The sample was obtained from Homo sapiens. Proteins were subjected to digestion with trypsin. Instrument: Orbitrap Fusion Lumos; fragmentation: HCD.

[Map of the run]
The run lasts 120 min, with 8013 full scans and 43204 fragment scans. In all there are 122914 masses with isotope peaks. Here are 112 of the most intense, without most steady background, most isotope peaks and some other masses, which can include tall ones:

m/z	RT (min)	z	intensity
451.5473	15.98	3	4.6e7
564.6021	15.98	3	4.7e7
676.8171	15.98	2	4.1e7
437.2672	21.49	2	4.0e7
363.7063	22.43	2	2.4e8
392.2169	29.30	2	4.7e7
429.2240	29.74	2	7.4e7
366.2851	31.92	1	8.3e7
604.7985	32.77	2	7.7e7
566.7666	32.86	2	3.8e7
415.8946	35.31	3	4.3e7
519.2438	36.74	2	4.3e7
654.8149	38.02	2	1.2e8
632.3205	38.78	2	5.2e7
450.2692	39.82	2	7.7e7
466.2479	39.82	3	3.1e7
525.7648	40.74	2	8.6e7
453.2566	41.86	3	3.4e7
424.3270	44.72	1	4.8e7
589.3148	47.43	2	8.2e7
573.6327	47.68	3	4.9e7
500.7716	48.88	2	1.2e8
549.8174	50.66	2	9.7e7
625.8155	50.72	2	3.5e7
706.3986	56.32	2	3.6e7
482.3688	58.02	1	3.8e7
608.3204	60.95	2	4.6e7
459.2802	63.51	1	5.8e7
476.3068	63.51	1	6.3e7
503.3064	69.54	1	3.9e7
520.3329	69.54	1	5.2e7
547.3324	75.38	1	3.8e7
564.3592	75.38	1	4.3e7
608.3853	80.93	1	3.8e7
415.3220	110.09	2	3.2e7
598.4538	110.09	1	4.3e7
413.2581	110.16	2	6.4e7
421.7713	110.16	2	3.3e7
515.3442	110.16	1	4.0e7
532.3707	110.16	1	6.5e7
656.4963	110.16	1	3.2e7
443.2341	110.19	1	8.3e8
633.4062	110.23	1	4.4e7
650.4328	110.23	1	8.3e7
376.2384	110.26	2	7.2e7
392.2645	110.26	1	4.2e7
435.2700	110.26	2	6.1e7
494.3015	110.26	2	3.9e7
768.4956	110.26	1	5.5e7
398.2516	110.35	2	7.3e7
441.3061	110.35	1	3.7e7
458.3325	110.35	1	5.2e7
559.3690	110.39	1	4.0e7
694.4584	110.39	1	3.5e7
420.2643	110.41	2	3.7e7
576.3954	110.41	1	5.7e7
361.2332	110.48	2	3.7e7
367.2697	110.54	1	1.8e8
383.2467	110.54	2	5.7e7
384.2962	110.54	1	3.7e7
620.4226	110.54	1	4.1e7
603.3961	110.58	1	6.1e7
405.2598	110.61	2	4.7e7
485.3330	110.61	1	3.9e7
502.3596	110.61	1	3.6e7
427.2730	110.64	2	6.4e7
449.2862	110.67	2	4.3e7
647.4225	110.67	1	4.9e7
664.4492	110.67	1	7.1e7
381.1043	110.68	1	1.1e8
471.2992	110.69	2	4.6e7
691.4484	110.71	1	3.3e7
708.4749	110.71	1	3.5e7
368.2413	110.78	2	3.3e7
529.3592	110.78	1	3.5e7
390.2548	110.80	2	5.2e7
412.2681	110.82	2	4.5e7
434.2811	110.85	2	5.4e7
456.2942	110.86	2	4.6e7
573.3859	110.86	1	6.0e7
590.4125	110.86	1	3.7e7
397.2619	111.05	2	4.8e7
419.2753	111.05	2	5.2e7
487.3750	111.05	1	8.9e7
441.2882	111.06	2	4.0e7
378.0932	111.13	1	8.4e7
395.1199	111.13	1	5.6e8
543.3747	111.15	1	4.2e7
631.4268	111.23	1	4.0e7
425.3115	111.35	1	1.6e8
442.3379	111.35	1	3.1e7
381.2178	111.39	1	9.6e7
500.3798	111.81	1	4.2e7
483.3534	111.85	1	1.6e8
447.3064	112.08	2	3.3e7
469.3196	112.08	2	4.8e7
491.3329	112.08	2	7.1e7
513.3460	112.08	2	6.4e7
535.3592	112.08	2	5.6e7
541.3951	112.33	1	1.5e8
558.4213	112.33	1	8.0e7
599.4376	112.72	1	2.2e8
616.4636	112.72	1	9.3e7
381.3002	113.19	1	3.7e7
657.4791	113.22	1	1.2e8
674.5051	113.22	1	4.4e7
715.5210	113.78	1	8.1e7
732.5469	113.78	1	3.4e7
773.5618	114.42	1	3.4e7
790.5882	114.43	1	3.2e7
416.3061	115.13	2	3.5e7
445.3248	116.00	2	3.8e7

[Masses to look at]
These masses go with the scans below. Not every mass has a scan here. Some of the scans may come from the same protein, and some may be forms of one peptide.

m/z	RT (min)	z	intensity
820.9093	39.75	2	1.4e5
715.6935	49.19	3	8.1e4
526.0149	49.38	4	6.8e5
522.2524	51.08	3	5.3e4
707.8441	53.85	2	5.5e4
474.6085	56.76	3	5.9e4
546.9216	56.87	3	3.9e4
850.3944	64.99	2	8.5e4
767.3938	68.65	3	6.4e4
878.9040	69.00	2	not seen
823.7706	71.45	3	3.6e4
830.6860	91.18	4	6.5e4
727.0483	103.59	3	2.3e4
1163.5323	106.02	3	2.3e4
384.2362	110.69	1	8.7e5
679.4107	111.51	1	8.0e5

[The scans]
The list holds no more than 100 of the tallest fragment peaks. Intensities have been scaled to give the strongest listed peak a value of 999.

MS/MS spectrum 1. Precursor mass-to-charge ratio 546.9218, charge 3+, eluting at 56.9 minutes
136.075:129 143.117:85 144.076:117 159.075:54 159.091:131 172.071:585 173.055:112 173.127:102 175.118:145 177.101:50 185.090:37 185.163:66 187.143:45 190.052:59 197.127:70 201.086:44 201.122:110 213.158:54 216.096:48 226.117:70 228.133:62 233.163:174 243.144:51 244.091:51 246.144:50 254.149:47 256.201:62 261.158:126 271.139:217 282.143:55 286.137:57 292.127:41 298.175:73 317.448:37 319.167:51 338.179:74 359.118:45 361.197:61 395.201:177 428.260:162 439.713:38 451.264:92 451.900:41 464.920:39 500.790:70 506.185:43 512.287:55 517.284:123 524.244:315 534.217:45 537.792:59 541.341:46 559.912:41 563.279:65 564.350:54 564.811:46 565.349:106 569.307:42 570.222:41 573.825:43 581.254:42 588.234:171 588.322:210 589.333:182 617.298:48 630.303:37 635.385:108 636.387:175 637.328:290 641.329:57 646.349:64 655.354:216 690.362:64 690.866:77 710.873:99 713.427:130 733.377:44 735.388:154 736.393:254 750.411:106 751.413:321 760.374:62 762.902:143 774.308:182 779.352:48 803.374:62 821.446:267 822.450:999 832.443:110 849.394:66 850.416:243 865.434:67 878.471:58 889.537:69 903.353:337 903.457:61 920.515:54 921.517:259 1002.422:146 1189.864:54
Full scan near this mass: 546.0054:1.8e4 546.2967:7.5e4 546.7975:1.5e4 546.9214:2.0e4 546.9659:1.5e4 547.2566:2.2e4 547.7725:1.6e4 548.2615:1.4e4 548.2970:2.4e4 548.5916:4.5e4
Best candidate: [Carbamidomethyl]-RDDGSWEVIEGYR
Posterior probability: 50%
Runners-up: RD[Carbamidomethyl]DGSWEVIEGYR (5%); RDD[Carbamidomethyl]GSWEVIEGYR (5%); another sequence or form (40%)
These differ only in where the modification sits.
Protein: Glutamate dehydrogenase 1, mitochondrial (GLUD1, P00367) (or a close relative), if the peptide is right
Ion assignments (first sequence): 903.353 (b7+), 524.244 (y4+), 637.328 (y5+), 736.393 (y6+), 774.308 (b6+), 395.201 (y3+), 588.234 (b5+), 1002.422 (b8+), 175.118 (y1+), 159.091 (imm(W)), 136.075 (imm(Y)), 338.179 (y2+), 865.434 (y7+), 319.167 (y5++), 570.222 (b5-H2O+)

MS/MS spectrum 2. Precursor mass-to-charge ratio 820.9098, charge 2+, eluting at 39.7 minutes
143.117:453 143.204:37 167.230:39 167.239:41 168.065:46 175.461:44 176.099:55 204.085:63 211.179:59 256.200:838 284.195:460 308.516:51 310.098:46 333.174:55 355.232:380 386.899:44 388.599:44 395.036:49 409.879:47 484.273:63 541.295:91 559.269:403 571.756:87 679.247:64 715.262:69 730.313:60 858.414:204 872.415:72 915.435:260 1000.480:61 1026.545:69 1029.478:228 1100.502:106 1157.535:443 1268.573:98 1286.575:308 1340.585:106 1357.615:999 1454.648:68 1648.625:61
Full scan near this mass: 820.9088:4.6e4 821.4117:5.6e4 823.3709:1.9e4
Best candidate: [Carbamidomethyl]-IIAEGANGPTTPEADK
Posterior probability: 65%
Runners-up: another sequence or form (35%)
Protein: Glutamate dehydrogenase 1, mitochondrial (GLUD1, P00367) (or a close relative), if the peptide is right
Ion assignments: 1357.615 (y14+), 256.200 (a2+), 284.195 (b2+), 143.117 (a1+), 1157.535 (y12+), 559.269 (y5+), 355.232 (b3+), 1286.575 (y13+), 915.435 (y9+), 1029.478 (y10+), 858.414 (y8+), 1340.585 (y14-NH3+), 1268.573 (y13-H2O+), 541.295 (b5+), 484.273 (b4+), 333.174 (y3+)

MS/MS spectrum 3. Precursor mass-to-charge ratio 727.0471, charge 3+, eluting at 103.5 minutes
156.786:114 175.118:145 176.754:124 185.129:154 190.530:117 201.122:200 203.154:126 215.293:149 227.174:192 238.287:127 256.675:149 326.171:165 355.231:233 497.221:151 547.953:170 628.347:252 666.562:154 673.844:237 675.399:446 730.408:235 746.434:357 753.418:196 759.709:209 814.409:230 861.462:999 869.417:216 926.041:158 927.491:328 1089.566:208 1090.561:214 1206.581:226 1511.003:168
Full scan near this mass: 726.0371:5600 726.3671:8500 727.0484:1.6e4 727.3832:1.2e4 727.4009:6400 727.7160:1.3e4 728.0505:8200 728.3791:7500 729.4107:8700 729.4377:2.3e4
Best candidate: ILQLC[Carbamidomethyl]GELYDLDASSLQLK
Posterior probability: 99%
Runners-up: none in contention
Protein: cGMP-dependent 3',5'-cyclic phosphodiesterase (PDE2A, O00408)
Ion assignments: 861.462 (y8+), 675.399 (y6+), 746.434 (y7+), 927.491 (b8+), 628.347 (b5+), 355.231 (b3+), 814.409 (b7+), 1090.561 (b9+), 1089.566 (y10+), 201.122 (internal-SL), 227.174 (b2+)

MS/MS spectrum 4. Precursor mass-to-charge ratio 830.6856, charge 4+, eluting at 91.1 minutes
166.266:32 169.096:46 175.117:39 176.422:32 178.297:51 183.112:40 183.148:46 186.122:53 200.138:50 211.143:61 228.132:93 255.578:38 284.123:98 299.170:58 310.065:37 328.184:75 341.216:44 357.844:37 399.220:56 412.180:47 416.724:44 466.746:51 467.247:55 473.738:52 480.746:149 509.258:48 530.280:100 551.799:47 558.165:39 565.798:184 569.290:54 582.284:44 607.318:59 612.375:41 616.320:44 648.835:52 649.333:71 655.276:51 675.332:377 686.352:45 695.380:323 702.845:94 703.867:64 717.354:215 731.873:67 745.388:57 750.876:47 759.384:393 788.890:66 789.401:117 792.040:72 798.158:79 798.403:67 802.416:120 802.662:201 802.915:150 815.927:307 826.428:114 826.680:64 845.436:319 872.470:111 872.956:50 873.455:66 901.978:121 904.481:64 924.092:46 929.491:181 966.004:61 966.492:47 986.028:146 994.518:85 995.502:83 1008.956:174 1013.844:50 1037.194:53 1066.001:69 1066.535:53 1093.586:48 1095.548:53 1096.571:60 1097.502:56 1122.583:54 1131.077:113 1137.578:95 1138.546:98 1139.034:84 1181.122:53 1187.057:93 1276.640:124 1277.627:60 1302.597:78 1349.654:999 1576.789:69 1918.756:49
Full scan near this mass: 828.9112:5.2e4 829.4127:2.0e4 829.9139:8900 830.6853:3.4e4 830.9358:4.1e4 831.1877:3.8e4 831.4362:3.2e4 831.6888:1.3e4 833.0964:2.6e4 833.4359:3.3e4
Best candidate: IPADQGIAGHVATTGQILNIPDAYAHPLFYR
Posterior probability: 98%
Runners-up: none in contention
Protein: cGMP-dependent 3',5'-cyclic phosphodiesterase (PDE2A, O00408)
Ion assignments: 1349.654 (y11+), 759.384 (b16++), 675.332 (y11++), 845.436 (y14++), 815.927 (b17++), 565.798 (b12++), 929.491 (b19++), 480.746 (b10++), 986.028 (b20++), 901.978 (y15++), 826.428 (parent-NH3++++), 1131.077 (y20++), 872.470 (b18++), 530.280 (b11++), 284.123 (internal-PAD), 1137.578 (y9+), 228.132 (internal-LN), 994.518 (y17++), 1576.789 (y13+), 731.873 (y12++), 788.890 (y13++), 826.680 (parent-NH3++++ iso1), 211.143 (b2+), 966.004 (y16++), 607.318 (b13-H2O++), 299.170 (internal-QGI), 569.290 (y9++), 1066.535 (y8+), 1037.194 (y29+++), 655.276 (internal-PDAYAH), 200.138 (internal-LN-CO), 412.180 (internal-PADQ), 750.876 (b16-NH3++), 169.096 (internal-PA), 183.148 (a2+), 686.352 (b15-H2O++), 582.284 (b6+), 341.216 (internal-ILN), 416.724 (y6++), 616.320 (b13++), 175.117 (y1+)

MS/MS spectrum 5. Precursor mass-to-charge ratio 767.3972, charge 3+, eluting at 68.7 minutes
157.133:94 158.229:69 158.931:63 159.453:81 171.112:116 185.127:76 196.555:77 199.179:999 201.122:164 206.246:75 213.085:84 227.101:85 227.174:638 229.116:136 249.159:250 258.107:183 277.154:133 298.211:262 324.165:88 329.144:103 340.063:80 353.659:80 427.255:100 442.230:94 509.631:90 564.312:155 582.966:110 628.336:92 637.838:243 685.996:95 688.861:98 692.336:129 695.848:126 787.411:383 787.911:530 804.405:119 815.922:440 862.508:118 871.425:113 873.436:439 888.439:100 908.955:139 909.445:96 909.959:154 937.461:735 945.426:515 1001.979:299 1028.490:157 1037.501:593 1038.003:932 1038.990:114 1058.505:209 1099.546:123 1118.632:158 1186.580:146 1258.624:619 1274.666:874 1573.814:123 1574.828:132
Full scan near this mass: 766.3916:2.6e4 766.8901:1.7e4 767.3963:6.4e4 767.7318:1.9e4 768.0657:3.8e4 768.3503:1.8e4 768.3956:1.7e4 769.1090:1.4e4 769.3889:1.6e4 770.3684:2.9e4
Best candidate: IIAEGANGPTTPEADK[Carboxymethyl]IFLER
Posterior probability: 35%
Runners-up: another sequence or form (65%)
Protein: Glutamate dehydrogenase 1, mitochondrial (GLUD1, P00367) (or a close relative), if the peptide is right
Ion assignments: 199.179 (a2+), 1038.003 (y19++ iso1), 937.461 (y17++), 227.174 (b2+), 1258.624 (y10-NH3+), 1037.501 (y19++), 787.911 (y13++), 873.436 (y15++), 1001.979 (y18++), 298.211 (b3+), 258.107 (internal-AEG), 1028.490 (y19-H2O++), 564.312 (y4+), 908.955 (y16++), 1574.828 (y13+), 329.144 (internal-AEGA), 427.255 (b4+), 688.861 (y11++), 157.133 (internal-IA-CO), 227.101 (internal-PE), 185.127 (internal-IA)

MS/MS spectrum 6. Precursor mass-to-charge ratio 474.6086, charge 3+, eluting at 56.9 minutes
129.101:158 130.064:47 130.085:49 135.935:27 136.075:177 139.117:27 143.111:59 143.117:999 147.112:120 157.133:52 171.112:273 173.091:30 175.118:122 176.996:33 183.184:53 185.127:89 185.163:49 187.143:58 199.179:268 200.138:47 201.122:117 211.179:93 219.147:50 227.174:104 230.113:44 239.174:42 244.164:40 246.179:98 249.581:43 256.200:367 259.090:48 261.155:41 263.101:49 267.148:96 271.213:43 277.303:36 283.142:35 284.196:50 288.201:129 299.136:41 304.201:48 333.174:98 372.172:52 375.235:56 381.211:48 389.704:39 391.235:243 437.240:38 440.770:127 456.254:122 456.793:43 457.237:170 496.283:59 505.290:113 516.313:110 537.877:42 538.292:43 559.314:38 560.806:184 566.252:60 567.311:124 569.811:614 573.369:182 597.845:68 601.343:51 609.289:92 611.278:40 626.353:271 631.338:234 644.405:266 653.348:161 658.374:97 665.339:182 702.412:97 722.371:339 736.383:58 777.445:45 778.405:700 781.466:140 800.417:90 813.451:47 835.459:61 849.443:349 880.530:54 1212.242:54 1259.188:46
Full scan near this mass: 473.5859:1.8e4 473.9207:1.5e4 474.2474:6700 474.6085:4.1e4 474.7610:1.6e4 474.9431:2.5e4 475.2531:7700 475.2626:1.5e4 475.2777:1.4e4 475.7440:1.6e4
Best candidate: [Carbamidomethyl]-LIEEVHAVVTVR
Posterior probability: 90%
Runners-up: none in contention
Protein: AP-2 complex subunit sigma (AP2S1, P53680)
Ion assignments: 143.117 (a1+), 778.405 (b6+), 569.811 (y10++), 256.200 (a2+), 849.443 (b7+), 171.112 (b1+), 626.353 (y11++), 644.405 (y6+), 391.235 (y7++), 560.806 (y10-H2O++), 573.369 (y5+), 781.466 (y7+), 440.770 (y8++), 175.118 (y1+), 201.122 (internal-VT), 505.290 (y9++), 496.283 (y9-H2O++), 375.235 (y3+), 880.530 (y8+), 372.172 (internal-IEE), 284.196 (b2+), 259.090 (internal-EE), 389.704 (b6++)

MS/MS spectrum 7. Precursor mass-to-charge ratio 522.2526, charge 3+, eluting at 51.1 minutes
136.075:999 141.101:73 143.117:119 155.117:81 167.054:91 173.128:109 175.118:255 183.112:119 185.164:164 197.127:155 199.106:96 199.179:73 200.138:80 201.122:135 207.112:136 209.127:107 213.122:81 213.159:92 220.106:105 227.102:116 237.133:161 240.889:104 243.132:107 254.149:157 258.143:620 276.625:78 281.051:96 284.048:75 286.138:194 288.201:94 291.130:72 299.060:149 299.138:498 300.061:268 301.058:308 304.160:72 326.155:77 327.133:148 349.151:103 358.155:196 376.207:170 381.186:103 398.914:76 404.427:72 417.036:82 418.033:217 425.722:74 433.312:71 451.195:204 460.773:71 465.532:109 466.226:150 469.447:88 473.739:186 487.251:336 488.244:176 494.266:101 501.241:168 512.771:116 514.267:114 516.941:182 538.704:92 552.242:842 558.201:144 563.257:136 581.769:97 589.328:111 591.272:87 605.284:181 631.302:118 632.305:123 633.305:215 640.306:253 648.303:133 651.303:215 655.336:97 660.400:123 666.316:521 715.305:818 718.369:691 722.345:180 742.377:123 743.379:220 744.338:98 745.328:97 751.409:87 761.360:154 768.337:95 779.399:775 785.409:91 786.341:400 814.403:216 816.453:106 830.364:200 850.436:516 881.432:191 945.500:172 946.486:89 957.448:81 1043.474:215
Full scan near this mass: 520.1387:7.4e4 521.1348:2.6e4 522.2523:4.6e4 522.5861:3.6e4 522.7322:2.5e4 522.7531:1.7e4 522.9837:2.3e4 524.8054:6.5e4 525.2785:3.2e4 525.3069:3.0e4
Best candidate: [Carbamidomethyl]-DIVHSGLAYTM[Oxidation]ER
Posterior probability: 55%
Runners-up: D[Carbamidomethyl]IVHSGLAYTM[Oxidation]ER (10%); another sequence or form (35%)
These differ only in where the modification sits.
Protein: Glutamate dehydrogenase 1, mitochondrial (GLUD1, P00367), if the peptide is right
Ion assignments (first sequence): 136.075 (imm(Y)), 552.242 (y4+), 715.305 (y5+), 779.399 (b7+), 258.143 (a2+), 666.316 (b6+), 850.436 (b8+), 786.341 (y6+), 175.118 (y1+), 640.306 (y11++), 651.303 (y5-CH4SO+), 1043.474 (y9+), 451.195 (y3+), 358.155 (y5++), 286.138 (b2+), 722.345 (y6-CH4SO+), 488.244 (y4-CH4SO+), 185.164 (internal-IV-CO), 237.133 (internal-VH), 648.303 (b6-H2O+), 381.186 (internal-VHSG), 349.151 (y5-H2O++), 581.769 (y10-H2O++), 768.337 (y6-H2O+), 213.159 (internal-IV), 751.409 (a7+), 276.625 (y4++), 326.155 (y5-CH4SO++), 425.722 (b8++), 304.160 (y2+)

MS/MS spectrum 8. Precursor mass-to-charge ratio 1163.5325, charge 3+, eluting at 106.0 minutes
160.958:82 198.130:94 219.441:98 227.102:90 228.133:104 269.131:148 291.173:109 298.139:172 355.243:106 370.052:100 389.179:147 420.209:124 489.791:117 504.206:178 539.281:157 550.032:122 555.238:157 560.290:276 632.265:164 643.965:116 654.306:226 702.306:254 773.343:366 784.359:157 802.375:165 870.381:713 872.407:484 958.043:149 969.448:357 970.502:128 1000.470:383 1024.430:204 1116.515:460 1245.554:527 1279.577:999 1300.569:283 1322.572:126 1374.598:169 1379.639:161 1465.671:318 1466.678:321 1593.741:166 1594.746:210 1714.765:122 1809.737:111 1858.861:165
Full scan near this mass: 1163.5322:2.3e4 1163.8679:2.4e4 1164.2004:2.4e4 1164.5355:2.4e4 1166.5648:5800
Best candidate: AFDPEAAAVQPYQDQTYQSVYFVSESFSDAK
Posterior probability: 90%
Runners-up: none in contention
Protein: Tyrosine 3-monooxygenase (TH, P07101)
Ion assignments: 1279.577 (y11+), 870.381 (y8+), 872.407 (b9+), 1116.515 (y10+), 1000.470 (b10+), 773.343 (b8+), 969.448 (y9+), 1466.678 (y13+ iso1), 1465.671 (y13+), 1300.569 (y22-NH3++), 702.306 (b7+), 654.306 (y6+), 1594.746 (y14+ iso1), 504.206 (internal-PYQD), 298.139 (internal-PEA), 1593.741 (y14+), 632.265 (internal-PYQDQ), 539.281 (internal-PEAAAV), 389.179 (internal-QPY), 420.209 (y4+), 1714.765 (b16-H2O+), 228.133 (internal-VQ), 227.102 (internal-PE)

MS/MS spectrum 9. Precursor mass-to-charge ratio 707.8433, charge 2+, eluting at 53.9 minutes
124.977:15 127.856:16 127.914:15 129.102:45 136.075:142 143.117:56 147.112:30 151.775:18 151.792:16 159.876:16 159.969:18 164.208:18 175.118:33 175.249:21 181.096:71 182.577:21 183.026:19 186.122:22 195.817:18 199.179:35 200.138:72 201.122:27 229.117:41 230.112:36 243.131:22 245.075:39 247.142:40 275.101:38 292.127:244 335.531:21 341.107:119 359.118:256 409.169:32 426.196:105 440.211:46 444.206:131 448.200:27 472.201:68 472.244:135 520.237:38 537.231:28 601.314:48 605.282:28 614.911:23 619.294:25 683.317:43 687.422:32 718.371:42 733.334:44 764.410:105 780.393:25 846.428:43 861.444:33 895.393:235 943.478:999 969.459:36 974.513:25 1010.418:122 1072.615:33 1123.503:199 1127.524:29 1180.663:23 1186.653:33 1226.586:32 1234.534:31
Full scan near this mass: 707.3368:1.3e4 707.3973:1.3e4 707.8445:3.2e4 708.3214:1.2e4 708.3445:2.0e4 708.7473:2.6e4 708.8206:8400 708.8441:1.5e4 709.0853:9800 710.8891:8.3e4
Best candidate: EDNIPQLEDVSR
Posterior probability: 99%
Runners-up: none in contention
Protein: Tyrosine 3-monooxygenase (TH, P07101)
Ion assignments: 943.478 (y8+), 359.118 (b3+), 472.244 (y8++), 444.206 (a4+), 341.107 (b3-H2O+), 472.201 (b4+), 440.211 (internal-DNIP), 846.428 (y7+), 718.371 (y6+), 245.075 (b2+), 175.118 (y1+), 605.282 (y5+)
Apparently also in the isolation window: YQIDPDAC[Carbamidomethyl]FSAK (2+, m/z 707.82): 147.112 (y1+), 292.127 (b2+), 520.237 (b4+), 683.317 (y6+), 895.393 (y8+), 1010.418 (y9+), 1123.503 (y10+)

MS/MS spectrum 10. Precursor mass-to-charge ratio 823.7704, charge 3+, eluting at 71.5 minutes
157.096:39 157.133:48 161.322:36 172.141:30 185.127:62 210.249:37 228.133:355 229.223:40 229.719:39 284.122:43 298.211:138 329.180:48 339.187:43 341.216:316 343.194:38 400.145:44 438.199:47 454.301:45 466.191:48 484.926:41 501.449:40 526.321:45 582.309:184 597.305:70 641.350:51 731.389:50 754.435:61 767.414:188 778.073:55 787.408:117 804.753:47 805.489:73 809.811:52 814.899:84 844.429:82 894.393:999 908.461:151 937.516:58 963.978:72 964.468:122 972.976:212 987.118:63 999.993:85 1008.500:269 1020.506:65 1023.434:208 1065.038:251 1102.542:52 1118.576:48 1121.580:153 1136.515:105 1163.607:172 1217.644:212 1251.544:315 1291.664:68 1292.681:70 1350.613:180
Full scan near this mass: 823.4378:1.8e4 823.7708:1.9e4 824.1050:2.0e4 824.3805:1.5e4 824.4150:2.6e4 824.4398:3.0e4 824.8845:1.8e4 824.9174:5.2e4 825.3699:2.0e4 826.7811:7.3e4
Best candidate: AK[Formyl]IIAEGANGPTTPEADKIFLER
Posterior probability: 40%
Runners-up: another sequence or form (60%)
Protein: Glutamate dehydrogenase 1, mitochondrial (GLUD1, P00367) (or a close relative), if the peptide is right
Ion assignments: 228.133 (b2+), 341.216 (b3+), 1008.500 (y19++), 1065.038 (y20++), 972.976 (y18++), 1217.644 (y10+), 1121.580 (y21++), 908.461 (y17++), 298.211 (internal-IIA), 964.468 (y18-NH3++), 787.408 (y14++), 999.993 (y19-NH3++), 844.429 (y15++), 805.489 (y6+), 963.978 (y18-H2O++), 454.301 (b4+)

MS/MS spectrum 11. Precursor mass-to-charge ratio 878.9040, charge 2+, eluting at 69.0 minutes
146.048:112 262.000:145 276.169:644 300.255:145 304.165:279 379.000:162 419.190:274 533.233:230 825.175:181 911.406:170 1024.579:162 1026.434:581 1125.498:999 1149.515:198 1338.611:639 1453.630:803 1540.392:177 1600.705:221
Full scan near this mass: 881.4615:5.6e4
Best candidate: [Carbamidomethyl]-VFDGGVVDDESYEIR
Posterior probability: 75%
Runners-up: another sequence or form (25%)
Protein: cGMP-dependent 3',5'-cyclic phosphodiesterase (PDE2A, O00408), if the peptide is right
Ion assignments: 1125.498 (y9+), 1453.630 (y13+), 276.169 (a2+), 1338.611 (y12+), 1026.434 (y8+), 304.165 (b2+), 419.190 (b3+), 533.233 (b5+), 1600.705 (y14+), 911.406 (y7+)

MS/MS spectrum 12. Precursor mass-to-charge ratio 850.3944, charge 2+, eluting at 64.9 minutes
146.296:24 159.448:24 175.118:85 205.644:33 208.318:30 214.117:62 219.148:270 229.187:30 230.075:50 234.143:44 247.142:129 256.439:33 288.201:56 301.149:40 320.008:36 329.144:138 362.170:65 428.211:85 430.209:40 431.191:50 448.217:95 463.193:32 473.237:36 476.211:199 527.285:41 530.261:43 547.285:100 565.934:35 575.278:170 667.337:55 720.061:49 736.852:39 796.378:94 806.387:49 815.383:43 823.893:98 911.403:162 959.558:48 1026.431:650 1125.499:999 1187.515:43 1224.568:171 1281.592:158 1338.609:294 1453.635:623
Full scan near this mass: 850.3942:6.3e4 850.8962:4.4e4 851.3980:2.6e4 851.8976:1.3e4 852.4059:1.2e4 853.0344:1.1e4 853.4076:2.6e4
Best candidate: VFDGGVVDDESYEIR
Posterior probability: 99%
Runners-up: none in contention
Protein: cGMP-dependent 3',5'-cyclic phosphodiesterase (PDE2A, O00408)
Ion assignments: 1125.499 (y9+), 1026.431 (y8+), 1453.635 (y13+), 1338.609 (y12+), 219.148 (a2+), 476.211 (b5+), 1224.568 (y10+), 575.278 (b6+), 911.403 (y7+), 1281.592 (y11+), 329.144 (internal-DGGV), 247.142 (b2+), 547.285 (a6+), 448.217 (a5+), 796.378 (y6+), 175.118 (y1+), 362.170 (b3+), 214.117 (internal-GGV), 288.201 (y2+), 667.337 (y5+), 230.075 (internal-DGG)

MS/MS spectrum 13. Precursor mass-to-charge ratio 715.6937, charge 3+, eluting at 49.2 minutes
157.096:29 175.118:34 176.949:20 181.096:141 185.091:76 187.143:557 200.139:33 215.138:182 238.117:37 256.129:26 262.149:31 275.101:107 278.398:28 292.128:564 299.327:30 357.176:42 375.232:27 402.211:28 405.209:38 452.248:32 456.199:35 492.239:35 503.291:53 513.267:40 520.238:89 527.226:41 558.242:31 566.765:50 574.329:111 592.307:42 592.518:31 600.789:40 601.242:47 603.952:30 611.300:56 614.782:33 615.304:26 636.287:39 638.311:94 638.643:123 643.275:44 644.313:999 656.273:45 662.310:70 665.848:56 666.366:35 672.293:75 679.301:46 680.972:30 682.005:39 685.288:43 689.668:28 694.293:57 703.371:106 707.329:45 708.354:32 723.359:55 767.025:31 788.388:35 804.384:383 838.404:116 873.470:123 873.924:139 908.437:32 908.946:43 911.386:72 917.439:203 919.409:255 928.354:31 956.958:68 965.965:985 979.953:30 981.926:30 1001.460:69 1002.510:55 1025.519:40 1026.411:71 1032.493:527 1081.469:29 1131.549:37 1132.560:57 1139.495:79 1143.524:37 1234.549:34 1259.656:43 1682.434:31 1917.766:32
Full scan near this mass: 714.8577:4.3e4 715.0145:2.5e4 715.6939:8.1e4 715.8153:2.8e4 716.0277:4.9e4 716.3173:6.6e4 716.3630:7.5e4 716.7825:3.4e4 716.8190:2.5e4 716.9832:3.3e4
Best candidate: TLPSATEDAKEEGLEAQISR
Posterior probability: 99%
Runners-up: none in contention
Protein: N-terminal EF-hand calcium-binding protein 2 (NECAB2, Q7Z6G3)
Ion assignments: 644.313 (y18+++), 965.965 (y18++), 187.143 (a2+), 917.439 (y17++), 215.138 (b2+), 873.924 (y16++), 873.470 (y8+), 838.404 (y15++), 574.329 (y5+), 703.371 (y6+), 956.958 (y18-H2O++), 665.848 (y12++), 723.359 (y13++), 1002.510 (y9+), 503.291 (y4+), 601.242 (internal-PSATED), 1259.656 (y11+), 908.946 (y17-H2O++ iso1), 357.176 (internal-PSAT), 682.005 (y19+++), 1131.549 (y10+), 238.117 (internal-PSA-H2O), 175.118 (y1+), 452.248 (b5-H2O+), 908.437 (y17-H2O++), 262.149 (y2+), 375.232 (y3+), 256.129 (internal-PSA)

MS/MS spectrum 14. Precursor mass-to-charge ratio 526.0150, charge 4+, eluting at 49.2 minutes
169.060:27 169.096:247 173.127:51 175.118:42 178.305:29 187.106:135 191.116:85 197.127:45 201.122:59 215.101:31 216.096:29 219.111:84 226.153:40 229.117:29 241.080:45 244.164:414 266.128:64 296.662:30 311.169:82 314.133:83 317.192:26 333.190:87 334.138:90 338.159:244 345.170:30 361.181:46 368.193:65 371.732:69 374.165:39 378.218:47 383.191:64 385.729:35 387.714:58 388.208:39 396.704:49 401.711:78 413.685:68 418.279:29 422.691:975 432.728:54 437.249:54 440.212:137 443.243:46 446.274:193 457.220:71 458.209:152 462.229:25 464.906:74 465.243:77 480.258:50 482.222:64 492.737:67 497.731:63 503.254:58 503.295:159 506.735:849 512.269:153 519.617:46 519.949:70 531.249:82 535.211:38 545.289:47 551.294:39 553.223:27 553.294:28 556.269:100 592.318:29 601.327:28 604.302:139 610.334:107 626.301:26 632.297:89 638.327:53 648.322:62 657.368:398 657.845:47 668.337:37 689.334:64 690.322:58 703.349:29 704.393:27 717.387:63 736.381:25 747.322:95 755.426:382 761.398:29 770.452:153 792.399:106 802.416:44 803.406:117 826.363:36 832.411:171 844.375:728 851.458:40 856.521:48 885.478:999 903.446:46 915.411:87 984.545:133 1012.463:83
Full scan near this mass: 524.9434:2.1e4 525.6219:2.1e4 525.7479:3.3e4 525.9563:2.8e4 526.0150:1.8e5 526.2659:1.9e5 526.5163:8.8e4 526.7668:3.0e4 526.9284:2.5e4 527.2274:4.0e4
Best candidate: not identified

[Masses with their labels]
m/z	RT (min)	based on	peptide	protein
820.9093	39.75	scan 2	[Carbamidomethyl]-IIAEGANGPTTPEADK (uncertain)	GLUD1 (or a close relative), if the peptide is right
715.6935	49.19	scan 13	TLPSATEDAKEEGLEAQISR	NECAB2
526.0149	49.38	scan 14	not assigned	-
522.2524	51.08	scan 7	[Carbamidomethyl]-DIVHSGLAYTM[Oxidation]ER (uncertain)	GLUD1, if the peptide is right
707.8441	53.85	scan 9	EDNIPQLEDVSR	TH
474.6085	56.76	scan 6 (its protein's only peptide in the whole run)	[Carbamidomethyl]-LIEEVHAVVTVR	AP2S1 (rests on one peptide)
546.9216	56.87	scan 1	[Carbamidomethyl]-RDDGSWEVIEGYR (uncertain)	GLUD1 (or a close relative), if the peptide is right
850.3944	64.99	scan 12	VFDGGVVDDESYEIR	PDE2A
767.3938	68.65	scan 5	IIAEGANGPTTPEADK[Carboxymethyl]IFLER (only a guess)	GLUD1 (or a close relative), if the peptide is right
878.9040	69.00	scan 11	[Carbamidomethyl]-VFDGGVVDDESYEIR (uncertain)	PDE2A, if the peptide is right
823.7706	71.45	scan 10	AK[Formyl]IIAEGANGPTTPEADKIFLER (only a guess)	GLUD1 (or a close relative), if the peptide is right
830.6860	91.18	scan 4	IPADQGIAGHVATTGQILNIPDAYAHPLFYR	PDE2A
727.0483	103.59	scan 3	ILQLC[Carbamidomethyl]GELYDLDASSLQLK	PDE2A
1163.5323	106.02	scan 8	AFDPEAAAVQPYQDQTYQSVYFVSESFSDAK	TH
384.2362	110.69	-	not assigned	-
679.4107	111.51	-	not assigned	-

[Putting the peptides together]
- Scans 3, 4 and 12: 3 peptides of cGMP-dependent 3',5'-cyclic phosphodiesterase (PDE2A, O00408). These scans cover residues 230-248 and 444-489 of its 941 residues. Scan 11 may belong here too.
- Scans 8 and 9: 2 peptides of Tyrosine 3-monooxygenase (TH, P07101). These scans cover residues 297-308 and 442-472 of its 528 residues.